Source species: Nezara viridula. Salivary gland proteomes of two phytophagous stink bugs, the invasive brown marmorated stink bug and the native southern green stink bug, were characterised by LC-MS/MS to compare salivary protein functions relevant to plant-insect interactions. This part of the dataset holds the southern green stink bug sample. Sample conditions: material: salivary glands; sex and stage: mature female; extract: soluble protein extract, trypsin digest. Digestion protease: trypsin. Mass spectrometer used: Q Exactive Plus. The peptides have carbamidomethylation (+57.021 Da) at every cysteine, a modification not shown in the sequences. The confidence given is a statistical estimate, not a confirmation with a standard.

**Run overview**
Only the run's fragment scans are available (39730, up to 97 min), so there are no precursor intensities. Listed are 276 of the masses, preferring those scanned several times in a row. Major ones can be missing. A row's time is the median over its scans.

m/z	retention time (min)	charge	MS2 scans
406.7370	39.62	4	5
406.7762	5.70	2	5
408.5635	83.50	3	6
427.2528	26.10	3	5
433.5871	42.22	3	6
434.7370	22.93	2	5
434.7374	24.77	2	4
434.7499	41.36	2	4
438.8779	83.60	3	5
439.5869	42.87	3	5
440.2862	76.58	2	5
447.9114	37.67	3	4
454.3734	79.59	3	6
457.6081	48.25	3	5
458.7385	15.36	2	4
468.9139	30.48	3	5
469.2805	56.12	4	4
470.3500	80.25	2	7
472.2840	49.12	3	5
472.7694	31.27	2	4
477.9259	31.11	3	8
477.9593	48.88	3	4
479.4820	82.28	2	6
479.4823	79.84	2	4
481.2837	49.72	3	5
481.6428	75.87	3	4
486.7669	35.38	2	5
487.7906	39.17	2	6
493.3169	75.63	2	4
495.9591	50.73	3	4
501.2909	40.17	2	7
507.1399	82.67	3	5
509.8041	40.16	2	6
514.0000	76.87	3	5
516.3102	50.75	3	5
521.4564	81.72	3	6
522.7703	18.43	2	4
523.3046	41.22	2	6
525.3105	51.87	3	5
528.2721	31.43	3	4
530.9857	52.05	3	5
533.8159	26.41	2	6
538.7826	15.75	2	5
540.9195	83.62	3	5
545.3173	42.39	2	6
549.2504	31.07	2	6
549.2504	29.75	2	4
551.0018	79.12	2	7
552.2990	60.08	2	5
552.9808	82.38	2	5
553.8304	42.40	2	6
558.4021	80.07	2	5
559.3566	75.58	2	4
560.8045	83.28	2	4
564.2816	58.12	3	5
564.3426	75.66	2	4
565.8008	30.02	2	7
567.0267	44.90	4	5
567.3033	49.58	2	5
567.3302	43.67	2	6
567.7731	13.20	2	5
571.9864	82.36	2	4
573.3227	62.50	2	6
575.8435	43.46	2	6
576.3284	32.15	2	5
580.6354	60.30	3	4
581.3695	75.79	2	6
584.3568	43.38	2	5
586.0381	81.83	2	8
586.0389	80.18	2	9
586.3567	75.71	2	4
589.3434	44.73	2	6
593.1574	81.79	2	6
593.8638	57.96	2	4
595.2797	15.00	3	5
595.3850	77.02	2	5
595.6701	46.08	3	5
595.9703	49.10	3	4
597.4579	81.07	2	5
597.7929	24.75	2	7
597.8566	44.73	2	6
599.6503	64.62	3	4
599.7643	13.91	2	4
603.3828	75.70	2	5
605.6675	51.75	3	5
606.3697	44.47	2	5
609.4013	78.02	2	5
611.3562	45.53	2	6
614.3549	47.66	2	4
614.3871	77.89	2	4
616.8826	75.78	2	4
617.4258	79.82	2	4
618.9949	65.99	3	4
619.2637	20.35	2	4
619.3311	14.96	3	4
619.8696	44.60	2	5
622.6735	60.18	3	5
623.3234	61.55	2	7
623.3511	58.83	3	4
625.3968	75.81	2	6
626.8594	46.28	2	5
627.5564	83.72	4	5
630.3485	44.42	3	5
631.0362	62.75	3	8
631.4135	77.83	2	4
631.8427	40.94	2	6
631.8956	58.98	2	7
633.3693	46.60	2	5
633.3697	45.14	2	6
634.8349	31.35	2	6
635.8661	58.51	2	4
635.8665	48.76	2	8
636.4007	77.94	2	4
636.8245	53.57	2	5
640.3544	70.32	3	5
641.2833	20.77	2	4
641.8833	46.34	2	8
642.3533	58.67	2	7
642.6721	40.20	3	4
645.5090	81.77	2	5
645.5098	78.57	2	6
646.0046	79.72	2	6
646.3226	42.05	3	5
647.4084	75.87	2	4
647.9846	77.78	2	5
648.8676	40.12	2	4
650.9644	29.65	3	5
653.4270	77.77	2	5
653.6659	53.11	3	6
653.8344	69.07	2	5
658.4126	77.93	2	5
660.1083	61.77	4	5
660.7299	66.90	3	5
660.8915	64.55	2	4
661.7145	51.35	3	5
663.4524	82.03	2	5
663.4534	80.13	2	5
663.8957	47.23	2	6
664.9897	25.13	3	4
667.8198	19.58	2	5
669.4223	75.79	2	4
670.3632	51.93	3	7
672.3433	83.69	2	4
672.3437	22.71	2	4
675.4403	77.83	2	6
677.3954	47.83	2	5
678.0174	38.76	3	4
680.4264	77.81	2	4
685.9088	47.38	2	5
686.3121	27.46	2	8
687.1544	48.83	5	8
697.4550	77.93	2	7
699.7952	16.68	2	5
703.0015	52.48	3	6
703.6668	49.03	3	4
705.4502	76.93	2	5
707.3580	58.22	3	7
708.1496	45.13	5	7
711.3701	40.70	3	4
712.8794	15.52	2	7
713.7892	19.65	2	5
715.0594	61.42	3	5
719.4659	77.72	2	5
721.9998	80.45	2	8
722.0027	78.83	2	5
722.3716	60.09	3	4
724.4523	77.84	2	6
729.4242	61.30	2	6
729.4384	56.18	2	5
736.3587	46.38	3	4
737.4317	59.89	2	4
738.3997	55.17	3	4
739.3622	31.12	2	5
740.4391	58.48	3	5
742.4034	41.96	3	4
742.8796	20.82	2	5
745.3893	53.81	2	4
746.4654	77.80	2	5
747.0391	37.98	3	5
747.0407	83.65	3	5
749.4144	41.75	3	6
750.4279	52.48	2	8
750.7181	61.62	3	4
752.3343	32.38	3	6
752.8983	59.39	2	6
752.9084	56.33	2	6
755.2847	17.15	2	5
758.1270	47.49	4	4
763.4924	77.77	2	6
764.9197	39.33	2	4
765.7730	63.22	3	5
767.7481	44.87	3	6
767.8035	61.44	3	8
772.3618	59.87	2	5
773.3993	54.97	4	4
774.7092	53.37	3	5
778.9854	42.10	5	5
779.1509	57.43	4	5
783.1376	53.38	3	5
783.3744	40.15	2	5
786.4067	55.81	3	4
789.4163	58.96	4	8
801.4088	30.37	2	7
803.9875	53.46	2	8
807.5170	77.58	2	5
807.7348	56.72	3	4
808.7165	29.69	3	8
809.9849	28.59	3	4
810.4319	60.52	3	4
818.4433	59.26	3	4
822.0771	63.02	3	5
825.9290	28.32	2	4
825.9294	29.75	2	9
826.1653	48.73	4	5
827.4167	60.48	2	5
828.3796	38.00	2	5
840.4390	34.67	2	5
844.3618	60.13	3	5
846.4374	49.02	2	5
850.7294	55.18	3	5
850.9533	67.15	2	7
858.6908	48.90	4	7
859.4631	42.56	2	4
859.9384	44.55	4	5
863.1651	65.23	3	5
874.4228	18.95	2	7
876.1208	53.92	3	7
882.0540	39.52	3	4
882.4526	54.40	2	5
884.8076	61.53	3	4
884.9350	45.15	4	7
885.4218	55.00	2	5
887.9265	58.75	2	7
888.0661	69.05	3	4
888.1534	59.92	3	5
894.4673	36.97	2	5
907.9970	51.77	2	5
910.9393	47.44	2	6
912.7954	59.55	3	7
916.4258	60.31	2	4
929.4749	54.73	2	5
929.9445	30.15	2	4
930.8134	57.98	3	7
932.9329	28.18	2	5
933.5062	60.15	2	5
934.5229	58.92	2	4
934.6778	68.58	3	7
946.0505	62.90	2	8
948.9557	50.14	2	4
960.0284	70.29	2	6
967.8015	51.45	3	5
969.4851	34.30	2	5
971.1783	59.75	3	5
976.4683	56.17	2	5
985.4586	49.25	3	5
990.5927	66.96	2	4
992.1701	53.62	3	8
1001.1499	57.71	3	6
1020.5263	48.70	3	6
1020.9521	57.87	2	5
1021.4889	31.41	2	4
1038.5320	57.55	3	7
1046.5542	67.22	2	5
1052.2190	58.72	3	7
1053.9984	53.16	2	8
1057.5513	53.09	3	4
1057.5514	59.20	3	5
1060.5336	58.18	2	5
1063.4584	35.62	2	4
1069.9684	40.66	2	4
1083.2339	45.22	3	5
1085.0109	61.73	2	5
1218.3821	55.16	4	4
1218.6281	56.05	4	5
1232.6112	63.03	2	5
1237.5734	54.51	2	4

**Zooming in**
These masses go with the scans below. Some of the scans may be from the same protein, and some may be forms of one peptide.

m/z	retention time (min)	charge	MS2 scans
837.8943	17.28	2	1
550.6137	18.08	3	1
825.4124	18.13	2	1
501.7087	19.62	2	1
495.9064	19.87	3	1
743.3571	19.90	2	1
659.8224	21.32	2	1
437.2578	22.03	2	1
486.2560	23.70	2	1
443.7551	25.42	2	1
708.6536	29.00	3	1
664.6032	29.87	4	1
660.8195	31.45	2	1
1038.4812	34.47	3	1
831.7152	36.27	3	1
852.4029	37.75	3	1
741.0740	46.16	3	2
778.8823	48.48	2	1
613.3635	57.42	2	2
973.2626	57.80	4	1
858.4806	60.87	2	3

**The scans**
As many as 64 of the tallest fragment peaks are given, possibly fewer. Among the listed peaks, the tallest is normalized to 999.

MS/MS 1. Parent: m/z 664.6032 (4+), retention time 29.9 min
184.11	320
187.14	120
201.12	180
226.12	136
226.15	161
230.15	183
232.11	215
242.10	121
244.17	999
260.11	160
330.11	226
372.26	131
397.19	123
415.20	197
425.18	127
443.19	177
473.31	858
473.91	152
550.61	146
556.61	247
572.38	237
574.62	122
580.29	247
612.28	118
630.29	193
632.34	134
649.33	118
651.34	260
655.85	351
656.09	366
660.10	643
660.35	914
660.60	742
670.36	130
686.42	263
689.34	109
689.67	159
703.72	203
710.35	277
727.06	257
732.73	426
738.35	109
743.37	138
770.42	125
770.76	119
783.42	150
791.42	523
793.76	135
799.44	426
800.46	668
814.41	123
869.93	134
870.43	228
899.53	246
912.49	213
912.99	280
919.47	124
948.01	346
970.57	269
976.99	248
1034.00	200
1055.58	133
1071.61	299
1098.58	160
Possible identities: {"QMSLSTLANKPEHFTAVNNVTKPK": "99%"}
From: Uncharacterized protein (NEZAVI_LOCUS4152, A0A9P0EEJ1)
Ion assignments: {"internal SL": 201.12, "y2-H2O": 226.15, "internal TK": 230.15, "a2": 232.11, "b2-H2O": 242.10, "y2": 244.17, "b2": 260.11, "b3-NH3": 330.11, "y3": 372.26, "b4-NH3": 443.19, "y4": 473.31, "y5": 572.38, "internal PEHFT": 612.28, "b6-H2O": 630.29, "y17^3": 632.34, "prec-H2O^4": 660.10, "prec-NH3^4": 660.35, "prec-NH3^4+i": 660.60, "y6": 686.42, "y19^3": 703.72, "b13-H2O^2": 710.35, "y20^3": 732.73, "b7-H2O": 743.37, "y21^3": 770.42, "y14^2": 791.42, "y22^3": 799.44, "y7": 800.46, "b8-H2O": 814.41, "b16-H2O^2": 869.93, "b16-NH3^2": 870.43, "y8": 899.53, "y16^2": 912.49, "y16^2+i": 912.99, "b17-H2O^2": 919.47, "y17^2": 948.01, "y9": 970.57, "b18-NH3^2": 976.99, "b19-NH3^2": 1034.00, "y10": 1071.61, "y20^2": 1098.58}

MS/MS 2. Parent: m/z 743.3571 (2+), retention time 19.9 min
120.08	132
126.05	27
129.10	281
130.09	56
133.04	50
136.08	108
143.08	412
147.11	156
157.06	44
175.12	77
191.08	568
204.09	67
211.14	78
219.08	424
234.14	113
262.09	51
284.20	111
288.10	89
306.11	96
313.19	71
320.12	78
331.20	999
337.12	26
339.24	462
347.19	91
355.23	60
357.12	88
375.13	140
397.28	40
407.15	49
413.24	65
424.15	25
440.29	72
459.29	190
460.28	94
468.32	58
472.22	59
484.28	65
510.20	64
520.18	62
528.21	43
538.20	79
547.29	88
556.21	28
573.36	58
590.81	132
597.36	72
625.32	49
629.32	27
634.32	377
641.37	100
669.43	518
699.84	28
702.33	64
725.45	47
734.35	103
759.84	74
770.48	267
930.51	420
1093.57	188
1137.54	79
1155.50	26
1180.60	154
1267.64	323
Possible identities: {"SMSSYCTPLKPSK": "99%"}
From: Calcium-transporting ATPase (NEZAVI_LOCUS13226, A0A9P0HLK2)
Ion assignments: {"y1-H2O": 129.10, "y1-NH3": 130.09, "imm C(cam)": 133.04, "imm Y": 136.08, "y1": 147.11, "a2": 191.08, "internal PL": 211.14, "b2": 219.08, "y2": 234.14, "internal CT": 262.09, "b3-H2O": 288.10, "b3": 306.11, "y3-H2O": 313.19, "y3": 331.20, "internal PLK": 339.24, "b4-H2O": 375.13, "internal TPLK": 440.29, "y4": 459.29, "internal CTPL": 472.22, "a5": 528.21, "b5-H2O": 538.20, "y9^2": 547.29, "b5": 556.21, "y10^2": 590.81, "y11-H2O^2": 625.32, "y11^2": 634.32, "y6": 669.43, "y12^2": 699.84, "prec-H2O^2": 734.35, "y7": 770.48, "y8": 930.51, "y9": 1093.57, "y10": 1180.60, "y11": 1267.64}

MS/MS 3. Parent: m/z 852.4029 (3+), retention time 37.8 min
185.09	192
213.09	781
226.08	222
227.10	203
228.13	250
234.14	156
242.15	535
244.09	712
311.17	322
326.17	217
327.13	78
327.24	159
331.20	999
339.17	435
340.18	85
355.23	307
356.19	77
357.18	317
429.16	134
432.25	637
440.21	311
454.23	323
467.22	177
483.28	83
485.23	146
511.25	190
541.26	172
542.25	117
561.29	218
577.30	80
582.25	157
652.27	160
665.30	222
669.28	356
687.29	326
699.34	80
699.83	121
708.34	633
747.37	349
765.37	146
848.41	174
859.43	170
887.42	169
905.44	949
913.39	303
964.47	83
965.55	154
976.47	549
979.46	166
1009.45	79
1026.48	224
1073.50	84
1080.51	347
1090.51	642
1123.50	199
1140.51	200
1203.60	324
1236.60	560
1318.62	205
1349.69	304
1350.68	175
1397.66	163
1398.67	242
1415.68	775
Possible identities: {"ENIQDSPELNPDLNAGTWETPSK": "99%"}
From: Uncharacterized protein (NEZAVI_LOCUS4152, A0A9P0EEJ1)
Ion assignments: {"internal SP": 185.09, "internal PD": 213.09, "b2-H2O": 226.08, "internal PE": 227.10, "internal NI": 228.13, "y2": 234.14, "b2": 244.09, "internal PDL": 326.17, "internal NPD": 327.13, "y3": 331.20, "b3-H2O": 339.17, "internal PEL": 340.18, "internal NIQ": 356.19, "b3": 357.18, "internal DSPE": 429.16, "y4": 432.25, "internal LNPD": 440.21, "internal PELN": 454.23, "b4-H2O": 467.22, "b4": 485.23, "internal PDLNA": 511.25, "y5": 561.29, "b5-H2O": 582.25, "b6-H2O": 669.28, "b6": 687.29, "y13-H2O^2": 699.34, "y13-NH3^2": 699.83, "y13^2": 708.34, "y6": 747.37, "y14^2": 765.37, "y7": 848.41, "y8-H2O": 887.42, "y8": 905.44, "b8": 913.39, "y9": 976.47, "b9": 1026.48, "y10": 1090.51, "b10-NH3": 1123.50, "b10": 1140.51, "y11": 1203.60, "y12": 1318.62, "y13-H2O": 1397.66, "y13-H2O+i": 1398.67, "y13": 1415.68}
Probably co-isolated: GALIIGVTNTVGSSVCR [z=2] - b3 242.15, b4 355.23, y6 665.30, y9 979.46, y10 1080.51, y12 1236.60

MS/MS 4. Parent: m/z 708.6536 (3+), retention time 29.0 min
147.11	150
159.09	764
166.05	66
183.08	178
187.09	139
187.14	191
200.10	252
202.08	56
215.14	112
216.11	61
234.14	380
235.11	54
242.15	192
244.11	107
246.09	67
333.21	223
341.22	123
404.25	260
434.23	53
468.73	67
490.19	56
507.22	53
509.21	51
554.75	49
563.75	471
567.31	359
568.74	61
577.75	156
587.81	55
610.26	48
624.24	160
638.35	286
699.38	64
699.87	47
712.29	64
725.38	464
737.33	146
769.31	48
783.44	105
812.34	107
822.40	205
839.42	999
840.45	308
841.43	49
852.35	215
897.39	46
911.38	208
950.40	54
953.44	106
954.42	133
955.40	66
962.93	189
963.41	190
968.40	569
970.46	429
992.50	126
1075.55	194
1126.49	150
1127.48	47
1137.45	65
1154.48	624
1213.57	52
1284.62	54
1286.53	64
Possible identities: not identified
Some peaks fit a peptide that may have been co-isolated: AGLVYEHVLGETK [z=2] - y1 147.11, b3 242.15, b4 341.22, y4 434.23, y7 783.44, y9 1075.55

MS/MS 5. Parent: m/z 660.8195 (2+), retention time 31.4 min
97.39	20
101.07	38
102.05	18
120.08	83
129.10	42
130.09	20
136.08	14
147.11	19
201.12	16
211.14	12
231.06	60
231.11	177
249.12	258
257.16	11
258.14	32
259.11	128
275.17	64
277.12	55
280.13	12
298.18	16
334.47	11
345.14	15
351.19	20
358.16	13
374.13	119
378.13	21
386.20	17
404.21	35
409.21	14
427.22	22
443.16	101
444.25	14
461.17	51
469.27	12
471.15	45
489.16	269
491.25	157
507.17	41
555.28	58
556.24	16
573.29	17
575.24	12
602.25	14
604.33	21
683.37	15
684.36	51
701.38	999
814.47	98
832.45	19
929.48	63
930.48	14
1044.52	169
Possible identities: {"EFDDLPLSEQK": "99%"}
From: Calcium-transporting ATPase (NEZAVI_LOCUS13226, A0A9P0HLK2)
Ion assignments: {"imm Q": 101.07, "a1": 102.05, "imm F": 120.08, "y1-H2O": 129.10, "y1-NH3": 130.09, "y1": 147.11, "internal LS": 201.12, "internal LP": 211.14, "internal DD": 231.06, "a2": 249.12, "y2-H2O": 257.16, "y2-NH3": 258.14, "b2-H2O": 259.11, "y2": 275.17, "b2": 277.12, "internal PLS": 298.18, "internal SEQ": 345.14, "y6^2": 351.19, "b3-H2O": 374.13, "internal FDD": 378.13, "y3-H2O": 386.20, "y3": 404.21, "internal PLSE": 427.22, "b4-H2O": 489.16, "y4": 491.25, "b4": 507.17, "internal PLSEQ": 555.28, "b5-H2O": 602.25, "y5": 604.33, "y6-H2O": 683.37, "y6-NH3": 684.36, "y6": 701.38, "y7": 814.47, "y8": 929.48, "y9": 1044.52}

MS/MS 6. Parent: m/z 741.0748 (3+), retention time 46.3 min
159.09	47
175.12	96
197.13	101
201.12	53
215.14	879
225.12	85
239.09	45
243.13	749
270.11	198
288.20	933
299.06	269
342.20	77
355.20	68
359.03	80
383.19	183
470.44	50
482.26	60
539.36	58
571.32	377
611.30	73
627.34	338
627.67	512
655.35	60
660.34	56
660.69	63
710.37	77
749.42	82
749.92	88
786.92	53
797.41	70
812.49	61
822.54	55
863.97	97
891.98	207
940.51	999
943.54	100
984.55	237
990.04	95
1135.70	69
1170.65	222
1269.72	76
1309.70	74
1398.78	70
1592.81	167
Possible identities: {"EIVPGDIVEVSVGDKIPADIR": "99%"}
From: Calcium-transporting ATPase (NEZAVI_LOCUS13226, A0A9P0HLK2)
Ion assignments: {"y1": 175.12, "internal VP": 197.13, "a2": 215.14, "b2-H2O": 225.12, "b2": 243.13, "internal PGD": 270.11, "y2": 288.20, "b3": 342.20, "internal PGDI": 383.19, "internal PGDIV": 482.26, "y5": 571.32, "b6": 611.30, "y18^3": 627.34, "y18^3+i": 627.67, "y14^2": 749.42, "y14^2+i": 749.92, "y7": 812.49, "y17^2": 891.98, "y18^2": 940.51, "y9": 984.55, "y19^2": 990.04, "y11": 1170.65, "y12": 1269.72}

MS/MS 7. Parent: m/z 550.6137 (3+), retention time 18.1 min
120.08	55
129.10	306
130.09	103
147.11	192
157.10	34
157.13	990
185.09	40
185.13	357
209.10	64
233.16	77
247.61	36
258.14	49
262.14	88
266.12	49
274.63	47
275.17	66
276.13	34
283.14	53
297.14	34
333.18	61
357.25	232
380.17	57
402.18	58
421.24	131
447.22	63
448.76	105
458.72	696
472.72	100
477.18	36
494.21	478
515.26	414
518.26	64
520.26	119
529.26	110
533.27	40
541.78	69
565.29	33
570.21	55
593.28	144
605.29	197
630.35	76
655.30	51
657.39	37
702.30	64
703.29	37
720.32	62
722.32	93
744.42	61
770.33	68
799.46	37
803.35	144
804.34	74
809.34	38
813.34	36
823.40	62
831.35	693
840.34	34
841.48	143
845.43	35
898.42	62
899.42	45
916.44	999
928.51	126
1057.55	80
Possible identities: {"HAGNNVESPSNSVPLK": "99%"}
From: Uncharacterized protein (NEZAVI_LOCUS4152, A0A9P0EEJ1)
Ion assignments: {"y1-H2O": 129.10, "y1-NH3": 130.09, "y1": 147.11, "b2": 209.10, "b5^2": 247.61, "b6^2": 297.14, "y3": 357.25, "b4": 380.17, "y8^2": 421.24, "b5-NH3": 477.18, "b5": 494.21, "a6": 565.29, "b6": 593.28, "y6": 657.39, "b7": 722.32, "y7": 744.42, "y8": 841.48, "y9": 928.51, "y10": 1057.55}

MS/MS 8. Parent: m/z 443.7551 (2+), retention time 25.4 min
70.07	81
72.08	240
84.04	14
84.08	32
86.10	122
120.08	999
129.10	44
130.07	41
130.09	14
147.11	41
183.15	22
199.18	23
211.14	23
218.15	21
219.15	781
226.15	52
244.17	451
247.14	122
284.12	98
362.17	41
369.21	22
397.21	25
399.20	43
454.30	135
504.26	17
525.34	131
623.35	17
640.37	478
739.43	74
Possible identities: {"FVDAPLPK": "99%"}
From: Uncharacterized protein (NEZAVI_LOCUS4152, A0A9P0EEJ1)
Ion assignments: {"imm P": 70.07, "imm V": 72.08, "imm K-NH3": 84.08, "imm L/I": 86.10, "imm F": 120.08, "y1-H2O": 129.10, "y1-NH3": 130.09, "y1": 147.11, "internal PL-CO": 183.15, "internal PL": 211.14, "a2": 219.15, "y2-H2O": 226.15, "y2": 244.17, "b2": 247.14, "internal DAP": 284.12, "b3": 362.17, "internal DAPL": 397.21, "y4": 454.30, "y5": 525.34, "y6": 640.37, "y7": 739.43}

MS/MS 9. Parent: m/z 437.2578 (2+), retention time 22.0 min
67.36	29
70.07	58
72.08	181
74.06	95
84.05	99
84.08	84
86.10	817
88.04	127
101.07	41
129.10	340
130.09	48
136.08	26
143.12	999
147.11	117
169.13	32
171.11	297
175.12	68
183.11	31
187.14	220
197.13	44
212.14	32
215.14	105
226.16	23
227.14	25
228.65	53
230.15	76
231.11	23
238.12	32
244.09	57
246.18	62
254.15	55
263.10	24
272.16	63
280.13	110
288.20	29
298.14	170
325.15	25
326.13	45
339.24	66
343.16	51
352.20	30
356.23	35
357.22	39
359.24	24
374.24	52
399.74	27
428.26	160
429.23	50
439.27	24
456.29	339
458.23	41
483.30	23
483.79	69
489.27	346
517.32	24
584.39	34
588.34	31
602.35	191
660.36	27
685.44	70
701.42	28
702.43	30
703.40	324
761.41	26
Possible identities: {"GLTIDQVK": "85%"}
From: Calcium-transporting ATPase (NEZAVI_LOCUS13226, A0A9P0HLK2)
Ion assignments: {"imm V": 72.08, "imm T": 74.06, "imm Q-NH3": 84.05, "imm K-NH3": 84.08, "imm L/I": 86.10, "imm D": 88.04, "imm Q": 101.07, "y1-H2O": 129.10, "y1-NH3": 130.09, "a2": 143.12, "y1": 147.11, "b2": 171.11, "internal LT-CO": 187.14, "internal LT-H2O": 197.13, "internal LT": 215.14, "internal DQ": 244.09, "y2": 246.18, "b3-H2O": 254.15, "b3": 272.16, "internal DQV": 343.16, "y6^2": 352.20, "y3-H2O": 356.23, "y3-NH3": 357.22, "y3": 374.24, "y7-H2O^2": 399.74, "internal TIDQ": 458.23, "y4": 489.27, "y5": 602.35, "y6": 703.40}

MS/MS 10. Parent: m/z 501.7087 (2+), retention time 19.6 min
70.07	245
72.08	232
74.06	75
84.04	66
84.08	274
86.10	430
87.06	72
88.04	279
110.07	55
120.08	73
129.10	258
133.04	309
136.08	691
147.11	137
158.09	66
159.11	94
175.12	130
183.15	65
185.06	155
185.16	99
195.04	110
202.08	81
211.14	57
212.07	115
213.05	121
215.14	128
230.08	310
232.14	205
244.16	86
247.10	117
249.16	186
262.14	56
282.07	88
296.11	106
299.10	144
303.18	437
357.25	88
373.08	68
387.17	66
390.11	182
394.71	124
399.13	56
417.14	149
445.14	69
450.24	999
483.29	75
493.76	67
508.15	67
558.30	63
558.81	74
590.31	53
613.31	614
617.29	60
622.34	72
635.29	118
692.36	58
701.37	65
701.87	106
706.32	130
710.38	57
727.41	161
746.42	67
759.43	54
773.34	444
Possible identities: {"DNCYFAGR": "99%"}
From: Uncharacterized protein (NEZAVI_LOCUS4152, A0A9P0EEJ1)
Ion assignments: {"imm N": 87.06, "a1": 88.04, "imm F": 120.08, "imm C(cam)": 133.04, "imm Y": 136.08, "y1-NH3": 158.09, "y1": 175.12, "a2": 202.08, "b2-H2O": 212.07, "b2-NH3": 213.05, "b2": 230.08, "y2": 232.14, "y3": 303.18, "b3-NH3": 373.08, "y6^2": 387.17, "b3": 390.11, "y4": 450.24, "y5": 613.31, "y6": 773.34}

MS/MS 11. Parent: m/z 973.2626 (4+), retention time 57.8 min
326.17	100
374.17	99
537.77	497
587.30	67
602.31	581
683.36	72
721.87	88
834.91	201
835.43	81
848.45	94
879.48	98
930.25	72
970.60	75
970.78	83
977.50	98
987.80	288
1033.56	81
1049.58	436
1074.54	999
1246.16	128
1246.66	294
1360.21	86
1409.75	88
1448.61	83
Possible identities: {"VPNFPQPVVAPPPLPFSVHENLNPEVPEFVPVDSGK": "90%"}
From: Uncharacterized protein (NEZAVI_LOCUS4152, A0A9P0EEJ1)
Ion assignments: {"internal PEV": 326.17, "internal PEF": 374.17, "y10^2": 537.77, "y11^2": 587.30, "y6": 602.31, "b6": 683.36, "y8": 848.45, "b8": 879.48, "y9": 977.50, "b10": 1049.58, "y10": 1074.54, "b23^2": 1246.16, "b23^2+i": 1246.66}

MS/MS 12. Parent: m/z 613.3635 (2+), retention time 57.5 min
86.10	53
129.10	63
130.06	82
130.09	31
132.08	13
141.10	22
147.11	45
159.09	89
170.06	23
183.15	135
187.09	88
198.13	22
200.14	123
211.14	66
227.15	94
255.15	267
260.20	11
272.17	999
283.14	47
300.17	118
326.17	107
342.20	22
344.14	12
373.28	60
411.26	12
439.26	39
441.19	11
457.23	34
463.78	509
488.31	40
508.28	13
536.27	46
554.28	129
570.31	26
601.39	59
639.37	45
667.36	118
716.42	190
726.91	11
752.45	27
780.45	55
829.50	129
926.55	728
Possible identities: {"WIPLDIDLLK": "99%"}
From: Uncharacterized protein (NEZAVI_LOCUS4152, A0A9P0EEJ1)
Ion assignments: {"imm L/I": 86.10, "y1-H2O": 129.10, "y1-NH3": 130.09, "y1": 147.11, "imm W": 159.09, "internal IP-CO": 183.15, "internal IP": 211.14, "y2": 260.20, "a2": 272.17, "b2": 300.17, "internal PLD": 326.17, "internal LDI": 342.20, "internal DID": 344.14, "y3": 373.28, "internal IPLD": 439.26, "internal LDID": 457.23, "y8^2": 463.78, "y4": 488.31, "internal PLDID": 554.28, "y5": 601.39, "internal PLDIDL": 667.36, "y6": 716.42, "y7": 829.50, "y8": 926.55}

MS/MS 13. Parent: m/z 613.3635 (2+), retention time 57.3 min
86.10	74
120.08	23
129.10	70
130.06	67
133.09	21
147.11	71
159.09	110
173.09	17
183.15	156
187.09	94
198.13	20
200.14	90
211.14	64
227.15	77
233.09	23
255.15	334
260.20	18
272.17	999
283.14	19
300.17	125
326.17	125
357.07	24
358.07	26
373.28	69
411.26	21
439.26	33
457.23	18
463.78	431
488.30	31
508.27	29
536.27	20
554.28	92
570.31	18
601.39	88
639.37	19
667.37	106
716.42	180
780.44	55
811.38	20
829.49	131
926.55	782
Same precursor as scan 12 and at about the same time. Recurring here: scan 12's y2, y3, y4, y5, y6, y7, y8 and y8^2.
Possible identities: {"WIPLDIDLLK": "99%"}
From: Uncharacterized protein (NEZAVI_LOCUS4152, A0A9P0EEJ1)
Ion assignments: {"imm L/I": 86.10, "y1-H2O": 129.10, "y1": 147.11, "imm W": 159.09, "internal IP-CO": 183.15, "internal IP": 211.14, "y2": 260.20, "a2": 272.17, "b2": 300.17, "internal PLD": 326.17, "y3": 373.28, "internal IPLD": 439.26, "internal LDID": 457.23, "y8^2": 463.78, "y4": 488.30, "internal PLDID": 554.28, "y5": 601.39, "internal PLDIDL": 667.37, "y6": 716.42, "y7": 829.49, "y8": 926.55}

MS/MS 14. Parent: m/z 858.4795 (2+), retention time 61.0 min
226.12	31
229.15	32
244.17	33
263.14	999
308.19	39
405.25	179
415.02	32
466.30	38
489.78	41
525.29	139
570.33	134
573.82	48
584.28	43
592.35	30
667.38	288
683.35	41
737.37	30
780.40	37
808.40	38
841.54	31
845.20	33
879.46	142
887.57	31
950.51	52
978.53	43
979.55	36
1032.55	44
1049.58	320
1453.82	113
Against scan 11, this peptide measures about 2174.08 Da lighter. Shared peaks include that scan's b6, b8 and b10.
Possible identities: {"VPNFPQPVVAPPPLPF": "90%"}
From: Uncharacterized protein (NEZAVI_LOCUS4152, A0A9P0EEJ1)
Ion assignments: {"internal PQ": 226.12, "y2": 263.14, "internal PPL": 308.19, "internal PPPL": 405.25, "y5": 570.33, "internal PNFPQ": 584.28, "internal PQPVVA": 592.35, "y6": 667.38, "b6": 683.35, "b7": 780.40, "b8": 879.46, "b9": 978.53, "b10-NH3": 1032.55, "b10": 1049.58, "b14": 1453.82}

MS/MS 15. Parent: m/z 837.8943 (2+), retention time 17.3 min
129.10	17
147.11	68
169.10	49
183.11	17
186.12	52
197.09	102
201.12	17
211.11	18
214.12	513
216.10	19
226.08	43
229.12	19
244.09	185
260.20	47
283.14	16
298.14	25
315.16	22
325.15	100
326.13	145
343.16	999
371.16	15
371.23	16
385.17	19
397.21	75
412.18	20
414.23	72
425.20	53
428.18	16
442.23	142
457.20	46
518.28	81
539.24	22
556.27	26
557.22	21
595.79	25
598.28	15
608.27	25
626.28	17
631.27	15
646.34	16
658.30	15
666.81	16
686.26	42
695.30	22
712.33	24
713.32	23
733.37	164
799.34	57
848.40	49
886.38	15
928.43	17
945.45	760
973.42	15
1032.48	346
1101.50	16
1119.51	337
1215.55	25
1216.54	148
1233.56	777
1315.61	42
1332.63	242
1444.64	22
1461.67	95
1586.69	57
Possible identities: {"VNEVNSSPDSQEELK": "98%"}
From: Uncharacterized protein (NEZAVI_LOCUS4152, A0A9P0EEJ1)
Ion assignments: {"y1-H2O": 129.10, "y1": 147.11, "a2": 186.12, "b2-NH3": 197.09, "internal EV-CO": 201.12, "internal EV-H2O": 211.11, "b2": 214.12, "internal SQ": 216.10, "internal NE-H2O": 226.08, "internal EV": 229.12, "internal NE": 244.09, "y2": 260.20, "a3": 315.16, "b3-H2O": 325.15, "b3-NH3": 326.13, "b3": 343.16, "y3-H2O": 371.23, "a4": 414.23, "b4-NH3": 425.20, "internal PDSQ": 428.18, "b4": 442.23, "internal NEVN": 457.20, "y4": 518.28, "b5-NH3": 539.24, "b5": 556.27, "internal PDSQE": 557.22, "b6-NH3": 626.28, "y5": 646.34, "y12-NH3^2": 658.30, "y12^2": 666.81, "internal PDSQEE": 686.26, "b7-H2O": 712.33, "y6": 733.37, "y7": 848.40, "y8-NH3": 928.43, "y8": 945.45, "y9": 1032.48, "y10-H2O": 1101.50, "y10": 1119.51, "y11-H2O": 1215.55, "y11-NH3": 1216.54, "y11": 1233.56, "y12-NH3": 1315.61, "y12": 1332.63, "y13-NH3": 1444.64, "y13": 1461.67}

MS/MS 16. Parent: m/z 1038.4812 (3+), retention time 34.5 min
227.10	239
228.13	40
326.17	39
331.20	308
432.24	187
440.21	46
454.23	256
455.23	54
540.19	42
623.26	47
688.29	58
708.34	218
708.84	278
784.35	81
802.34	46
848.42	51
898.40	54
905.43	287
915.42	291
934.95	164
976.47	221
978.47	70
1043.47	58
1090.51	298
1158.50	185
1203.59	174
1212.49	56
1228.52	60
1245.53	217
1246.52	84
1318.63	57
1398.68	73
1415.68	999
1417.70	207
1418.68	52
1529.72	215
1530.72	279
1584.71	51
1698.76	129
Compared with scan 3, this peptide measures about 558.23 Da heavier. Shared peaks include that scan's y7, y8, y9, y10, y11, y12, y13 and y13^2. Moved by the same mass: that scan's b2 to 802.34 (b7 here), b3 to 915.42 (b8 here), b4 to 1043.47 (b9 here), b6 to 1245.53 (b11 here), b9 to 1584.71 (b14 here).
Possible identities: {"SNDNKENIQDSPELNPDLNAGTWETPSK": "99%"}
From: Uncharacterized protein (NEZAVI_LOCUS4152, A0A9P0EEJ1)
Ion assignments: {"internal PE": 227.10, "internal NI": 228.13, "internal PDL": 326.17, "y3": 331.20, "y4": 432.24, "internal LNPD": 440.21, "internal PELN": 454.23, "b11^2": 623.26, "b6": 688.29, "y13^2": 708.34, "y13^2+i": 708.84, "b14-NH3^2": 784.35, "b7": 802.34, "y7": 848.42, "b16^2": 898.40, "y8": 905.43, "b8": 915.42, "y17^2": 934.95, "y9": 976.47, "y18^2": 978.47, "b9": 1043.47, "y10": 1090.51, "b10": 1158.50, "y11": 1203.59, "b11-NH3": 1228.52, "b11": 1245.53, "y12": 1318.63, "y13": 1415.68, "y14": 1529.72, "y14+i": 1530.72, "b14": 1584.71, "b15": 1698.76}

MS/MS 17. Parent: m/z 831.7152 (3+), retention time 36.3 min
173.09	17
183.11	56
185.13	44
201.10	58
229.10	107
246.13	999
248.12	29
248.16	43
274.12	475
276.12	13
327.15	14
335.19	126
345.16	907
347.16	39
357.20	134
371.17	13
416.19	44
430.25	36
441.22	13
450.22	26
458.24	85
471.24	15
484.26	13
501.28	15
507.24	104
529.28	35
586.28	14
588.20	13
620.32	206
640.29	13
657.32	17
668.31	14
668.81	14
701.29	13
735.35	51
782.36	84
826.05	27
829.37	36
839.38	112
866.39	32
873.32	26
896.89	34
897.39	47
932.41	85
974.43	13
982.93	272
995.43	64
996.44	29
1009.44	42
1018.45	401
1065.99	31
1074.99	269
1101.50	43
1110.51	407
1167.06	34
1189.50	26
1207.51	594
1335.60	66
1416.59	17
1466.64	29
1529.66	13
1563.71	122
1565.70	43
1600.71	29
Possible identities: {"CLALATADNPMKPDEMDLGDSTK": "99%"}
From: Calcium-transporting ATPase (NEZAVI_LOCUS13226, A0A9P0HLK2)
Ion assignments: {"internal AT": 173.09, "internal LA": 185.13, "internal PM-CO": 201.10, "internal PM": 229.10, "a2": 246.13, "y2": 248.16, "b2": 274.12, "b3-H2O": 327.15, "y3": 335.19, "b3": 345.16, "internal PMK": 357.20, "a4": 430.25, "y4": 450.22, "b4": 458.24, "internal NPMK": 471.24, "a5": 501.28, "y5": 507.24, "b5": 529.28, "internal PDEMD": 588.20, "y6": 620.32, "y12^2": 668.31, "y12^2+i": 668.81, "y7": 735.35, "y14^2": 782.36, "prec-NH3^3": 826.05, "y15^2": 839.38, "y8": 866.39, "y16^2": 896.89, "y16^2+i": 897.39, "y17^2": 932.41, "y18-NH3^2": 974.43, "y18^2": 982.93, "y9": 995.43, "y19-H2O^2": 1009.44, "y19^2": 1018.45, "y20-H2O^2": 1065.99, "y20^2": 1074.99, "y21-H2O^2": 1101.50, "y21^2": 1110.51, "y22^2": 1167.06, "y11-H2O": 1189.50, "y11": 1207.51, "y12": 1335.60, "y13": 1466.64, "y14": 1563.71}

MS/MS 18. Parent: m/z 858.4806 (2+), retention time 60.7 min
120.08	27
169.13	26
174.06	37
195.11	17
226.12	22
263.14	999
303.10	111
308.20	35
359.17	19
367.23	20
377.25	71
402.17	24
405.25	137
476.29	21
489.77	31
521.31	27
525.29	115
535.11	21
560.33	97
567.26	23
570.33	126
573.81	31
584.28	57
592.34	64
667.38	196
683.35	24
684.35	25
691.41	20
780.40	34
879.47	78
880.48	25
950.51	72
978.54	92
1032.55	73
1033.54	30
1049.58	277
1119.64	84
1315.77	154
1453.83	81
Same precursor as scan 14 and at about the same time. Shared peaks include scan 14's b7, b8, b9, b10, b14, y2, y5 and y6.
Possible identities: {"VPNFPQPVVAPPPLPF": "90%"}
From: Uncharacterized protein (NEZAVI_LOCUS4152, A0A9P0EEJ1)
Ion assignments: {"imm F": 120.08, "a2": 169.13, "internal PP": 195.11, "internal PQ": 226.12, "y2": 263.14, "internal PPL": 308.20, "internal PNF": 359.17, "internal PVVA": 367.23, "internal PPPL": 405.25, "internal PQPVV": 521.31, "y5": 570.33, "internal PNFPQ": 584.28, "internal PQPVVA": 592.34, "y6": 667.38, "b6": 683.35, "b7": 780.40, "b8": 879.47, "b9": 978.54, "b10-NH3": 1032.55, "b10": 1049.58, "b14": 1453.83}

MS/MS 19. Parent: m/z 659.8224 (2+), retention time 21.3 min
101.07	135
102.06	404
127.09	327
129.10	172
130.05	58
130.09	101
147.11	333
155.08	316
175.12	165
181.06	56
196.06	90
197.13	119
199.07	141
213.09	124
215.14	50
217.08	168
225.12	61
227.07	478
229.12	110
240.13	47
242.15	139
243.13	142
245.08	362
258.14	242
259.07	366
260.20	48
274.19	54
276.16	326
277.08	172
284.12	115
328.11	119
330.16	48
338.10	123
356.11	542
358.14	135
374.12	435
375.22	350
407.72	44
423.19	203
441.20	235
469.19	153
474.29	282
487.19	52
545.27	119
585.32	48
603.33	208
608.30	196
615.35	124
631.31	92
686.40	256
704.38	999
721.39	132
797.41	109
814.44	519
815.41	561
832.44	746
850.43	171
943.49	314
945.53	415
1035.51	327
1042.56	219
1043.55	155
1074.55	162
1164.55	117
Possible identities: {"EDELQTEVVEK": "99%"}
From: Uncharacterized protein (NEZAVI_LOCUS4152, A0A9P0EEJ1)
Ion assignments: {"imm Q": 101.07, "a1": 102.06, "y1-H2O": 129.10, "y1-NH3": 130.09, "y1": 147.11, "internal EL-CO": 215.14, "a2": 217.08, "internal EL-H2O": 225.12, "b2-H2O": 227.07, "internal EV": 229.12, "internal LQ": 242.15, "internal EL": 243.13, "b2": 245.08, "y2-H2O": 258.14, "y2": 276.16, "b3-H2O": 356.11, "b3": 374.12, "y3": 375.22, "y7-H2O^2": 407.72, "b4-H2O": 469.19, "y4": 474.29, "y5-H2O": 585.32, "y5": 603.33, "y6": 704.38, "y7-NH3": 815.41, "y7": 832.44, "y8": 945.53}

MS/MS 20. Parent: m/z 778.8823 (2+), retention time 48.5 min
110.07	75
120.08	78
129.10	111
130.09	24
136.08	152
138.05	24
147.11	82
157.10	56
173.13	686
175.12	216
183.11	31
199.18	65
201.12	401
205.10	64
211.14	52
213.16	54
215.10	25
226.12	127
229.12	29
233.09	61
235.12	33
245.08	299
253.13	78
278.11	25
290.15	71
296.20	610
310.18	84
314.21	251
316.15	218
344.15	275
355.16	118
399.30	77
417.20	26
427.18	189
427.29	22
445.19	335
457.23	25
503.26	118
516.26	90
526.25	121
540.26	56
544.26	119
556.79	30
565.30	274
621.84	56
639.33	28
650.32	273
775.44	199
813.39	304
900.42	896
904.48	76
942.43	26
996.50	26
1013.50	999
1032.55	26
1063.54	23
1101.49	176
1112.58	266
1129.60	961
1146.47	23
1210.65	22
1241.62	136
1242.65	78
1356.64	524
Possible identities: {"TVDEVLSYFNVDR": "99%"}
From: Calcium-transporting ATPase (NEZAVI_LOCUS13226, A0A9P0HLK2)
Ion assignments: {"imm F": 120.08, "imm Y": 136.08, "a2": 173.13, "y1": 175.12, "b2-H2O": 183.11, "b2": 201.12, "internal VL": 213.16, "internal VD": 215.10, "internal EV": 229.12, "internal DE": 245.08, "y2": 290.15, "b3": 316.15, "internal VDE": 344.15, "a4": 417.20, "b4-H2O": 427.18, "b4": 445.19, "internal DEVL": 457.23, "y4": 503.26, "a5": 516.26, "b5-H2O": 526.25, "b5": 544.26, "y9^2": 556.79, "b6-H2O": 639.33, "y5": 650.32, "y6": 813.39, "y7": 900.42, "y8": 1013.50, "y9": 1112.58, "y10": 1241.62, "y11": 1356.64}

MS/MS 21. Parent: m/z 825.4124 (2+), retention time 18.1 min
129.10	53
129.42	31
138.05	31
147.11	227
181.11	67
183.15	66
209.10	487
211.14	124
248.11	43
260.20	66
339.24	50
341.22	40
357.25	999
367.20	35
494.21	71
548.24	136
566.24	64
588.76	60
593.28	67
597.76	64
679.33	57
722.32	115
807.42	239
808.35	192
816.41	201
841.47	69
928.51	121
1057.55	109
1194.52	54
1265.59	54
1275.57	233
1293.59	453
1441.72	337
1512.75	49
Same neutral mass as scan 7, in a different charge state and at about the same time. The peaks in common include scan 7's b5, b6, b7, y1, y3, y8, y9 and y10.
Possible identities: {"HAGNNVESPSNSVPLK": "99%"}
From: Uncharacterized protein (NEZAVI_LOCUS4152, A0A9P0EEJ1)
Ion assignments: {"y1-H2O": 129.10, "y1": 147.11, "a2": 181.11, "internal PL-CO": 183.15, "b2": 209.10, "internal PL": 211.14, "b3-H2O": 248.11, "y2": 260.20, "y3-H2O": 339.24, "y3": 357.25, "b5": 494.21, "b12-H2O^2": 588.76, "b6": 593.28, "b12^2": 597.76, "b7": 722.32, "prec-H2O^2": 816.41, "y8": 841.47, "y9": 928.51, "y10": 1057.55, "b12": 1194.52, "a13": 1265.59, "b13-H2O": 1275.57, "b13": 1293.59, "y14": 1441.72, "y15": 1512.75}

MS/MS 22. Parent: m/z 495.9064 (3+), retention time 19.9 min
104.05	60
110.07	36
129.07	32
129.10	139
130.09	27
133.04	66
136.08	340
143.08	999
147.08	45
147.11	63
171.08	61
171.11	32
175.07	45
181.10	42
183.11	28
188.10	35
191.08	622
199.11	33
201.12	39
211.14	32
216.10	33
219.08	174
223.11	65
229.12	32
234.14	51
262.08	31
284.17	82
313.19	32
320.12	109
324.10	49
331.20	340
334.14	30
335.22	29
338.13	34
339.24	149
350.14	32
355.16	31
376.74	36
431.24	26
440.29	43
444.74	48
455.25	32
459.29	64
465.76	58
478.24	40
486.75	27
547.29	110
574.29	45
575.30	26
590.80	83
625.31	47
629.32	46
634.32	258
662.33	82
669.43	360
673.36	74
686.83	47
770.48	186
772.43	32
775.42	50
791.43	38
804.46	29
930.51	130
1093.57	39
The same neutral mass as scan 2, at another charge and at about the same time. Recurring here: scan 2's y4, y6, y7, y8, y9, y9^2, y10^2 and y11^2.
Possible identities: {"SMSSYCTPLKPSK": "99%"}
From: Calcium-transporting ATPase (NEZAVI_LOCUS13226, A0A9P0HLK2)
Ion assignments: {"imm M": 104.05, "y1-H2O": 129.10, "y1-NH3": 130.09, "imm C(cam)": 133.04, "imm Y": 136.08, "internal SS-CO": 147.08, "y1": 147.11, "internal TP-CO": 171.11, "internal SS": 175.07, "internal TP-H2O": 181.10, "a2": 191.08, "internal TP": 199.11, "internal PL": 211.14, "b2": 219.08, "y2": 234.14, "internal CT": 262.08, "y3-H2O": 313.19, "internal SSY-H2O": 320.12, "internal YC": 324.10, "y3": 331.20, "y6^2": 335.22, "internal SSY": 338.13, "internal PLK": 339.24, "y7-H2O^2": 376.74, "internal TPLK": 440.29, "y4": 459.29, "y8^2": 465.76, "y9^2": 547.29, "y10^2": 590.80, "y11-H2O^2": 625.31, "y11^2": 634.32, "y6": 669.43, "y7": 770.48, "y8": 930.51, "y9": 1093.57}

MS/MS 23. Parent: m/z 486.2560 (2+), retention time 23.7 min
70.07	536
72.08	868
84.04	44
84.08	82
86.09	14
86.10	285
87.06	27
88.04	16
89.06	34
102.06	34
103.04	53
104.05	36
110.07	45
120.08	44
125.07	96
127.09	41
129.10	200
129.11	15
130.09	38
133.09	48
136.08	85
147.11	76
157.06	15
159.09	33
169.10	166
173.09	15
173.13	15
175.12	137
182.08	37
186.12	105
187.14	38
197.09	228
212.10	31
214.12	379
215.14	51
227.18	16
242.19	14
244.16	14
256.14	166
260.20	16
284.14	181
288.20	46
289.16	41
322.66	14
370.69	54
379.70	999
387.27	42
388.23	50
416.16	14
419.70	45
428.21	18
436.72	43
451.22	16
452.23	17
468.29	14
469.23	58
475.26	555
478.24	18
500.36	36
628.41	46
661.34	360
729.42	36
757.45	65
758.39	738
Possible identities: {"VNPWSVNR": "99%"}
From: Uncharacterized protein (NEZAVI_LOCUS4152, A0A9P0EEJ1)
Ion assignments: {"imm P": 70.07, "imm V": 72.08, "imm N": 87.06, "imm R": 129.11, "imm W": 159.09, "y1": 175.12, "a2": 186.12, "b2-NH3": 197.09, "internal NP": 212.10, "b2": 214.12, "internal PW-CO": 256.14, "internal PW": 284.14, "y2": 289.16, "y5-NH3^2": 322.66, "y6-H2O^2": 370.69, "y6^2": 379.70, "y3": 388.23, "y7-NH3^2": 428.21, "y7^2": 436.72, "y4": 475.26, "y5": 661.34, "y6": 758.39}

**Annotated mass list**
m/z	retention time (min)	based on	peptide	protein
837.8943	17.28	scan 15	VNEVNSSPDSQEELK	Uncharacterized protein (A0A9P0EEJ1)
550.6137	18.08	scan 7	HAGNNVESPSNSVPLK	Uncharacterized protein (A0A9P0EEJ1)
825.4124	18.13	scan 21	HAGNNVESPSNSVPLK	Uncharacterized protein (A0A9P0EEJ1)
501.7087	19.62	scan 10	DNCYFAGR	Uncharacterized protein (A0A9P0EEJ1)
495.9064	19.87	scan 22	SMSSYCTPLKPSK	Calcium-transporting ATPase (A0A9P0HLK2)
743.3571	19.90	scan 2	SMSSYCTPLKPSK	Calcium-transporting ATPase (A0A9P0HLK2)
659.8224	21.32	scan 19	EDELQTEVVEK	Uncharacterized protein (A0A9P0EEJ1)
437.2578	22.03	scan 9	GLTIDQVK	Calcium-transporting ATPase (A0A9P0HLK2)
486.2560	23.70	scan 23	VNPWSVNR	Uncharacterized protein (A0A9P0EEJ1)
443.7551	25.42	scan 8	FVDAPLPK	Uncharacterized protein (A0A9P0EEJ1)
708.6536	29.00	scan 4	unknown	-
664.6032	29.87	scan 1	QMSLSTLANKPEHFTAVNNVTKPK	Uncharacterized protein (A0A9P0EEJ1)
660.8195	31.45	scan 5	EFDDLPLSEQK	Calcium-transporting ATPase (A0A9P0HLK2)
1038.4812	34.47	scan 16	SNDNKENIQDSPELNPDLNAGTWETPSK	Uncharacterized protein (A0A9P0EEJ1)
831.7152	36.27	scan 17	CLALATADNPMKPDEMDLGDSTK	Calcium-transporting ATPase (A0A9P0HLK2)
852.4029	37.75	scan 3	ENIQDSPELNPDLNAGTWETPSK	Uncharacterized protein (A0A9P0EEJ1)
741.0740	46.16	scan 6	EIVPGDIVEVSVGDKIPADIR	Calcium-transporting ATPase (A0A9P0HLK2)
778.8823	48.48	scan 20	TVDEVLSYFNVDR	Calcium-transporting ATPase (A0A9P0HLK2)
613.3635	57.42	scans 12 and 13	WIPLDIDLLK	Uncharacterized protein (A0A9P0EEJ1)
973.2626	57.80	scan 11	VPNFPQPVVAPPPLPFSVHENLNPEVPEFVPVDSGK	Uncharacterized protein (A0A9P0EEJ1)
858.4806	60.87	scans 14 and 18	VPNFPQPVVAPPPLPF	Uncharacterized protein (A0A9P0EEJ1)

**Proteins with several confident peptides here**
- Scans 1, 3, 7, 8, 10, 11, 12, 13, 14, 15, 16, 18, 19, 21 and 23: 12 peptides of Uncharacterized protein (NEZAVI_LOCUS4152, A0A9P0EEJ1). These scans cover residues 76-103, 115-138, 157-171, 178-193, 224-239, 316-325, 345-352 and 447-493 of its 734 residues.
- Scans 2, 5, 6, 9, 17, 20 and 22: 6 peptides of Calcium-transporting ATPase (NEZAVI_LOCUS13226, A0A9P0HLK2). These scans cover residues 8-20, 23-30, 147-167, 496-508, 564-586 and 660-670 of its 1023 residues.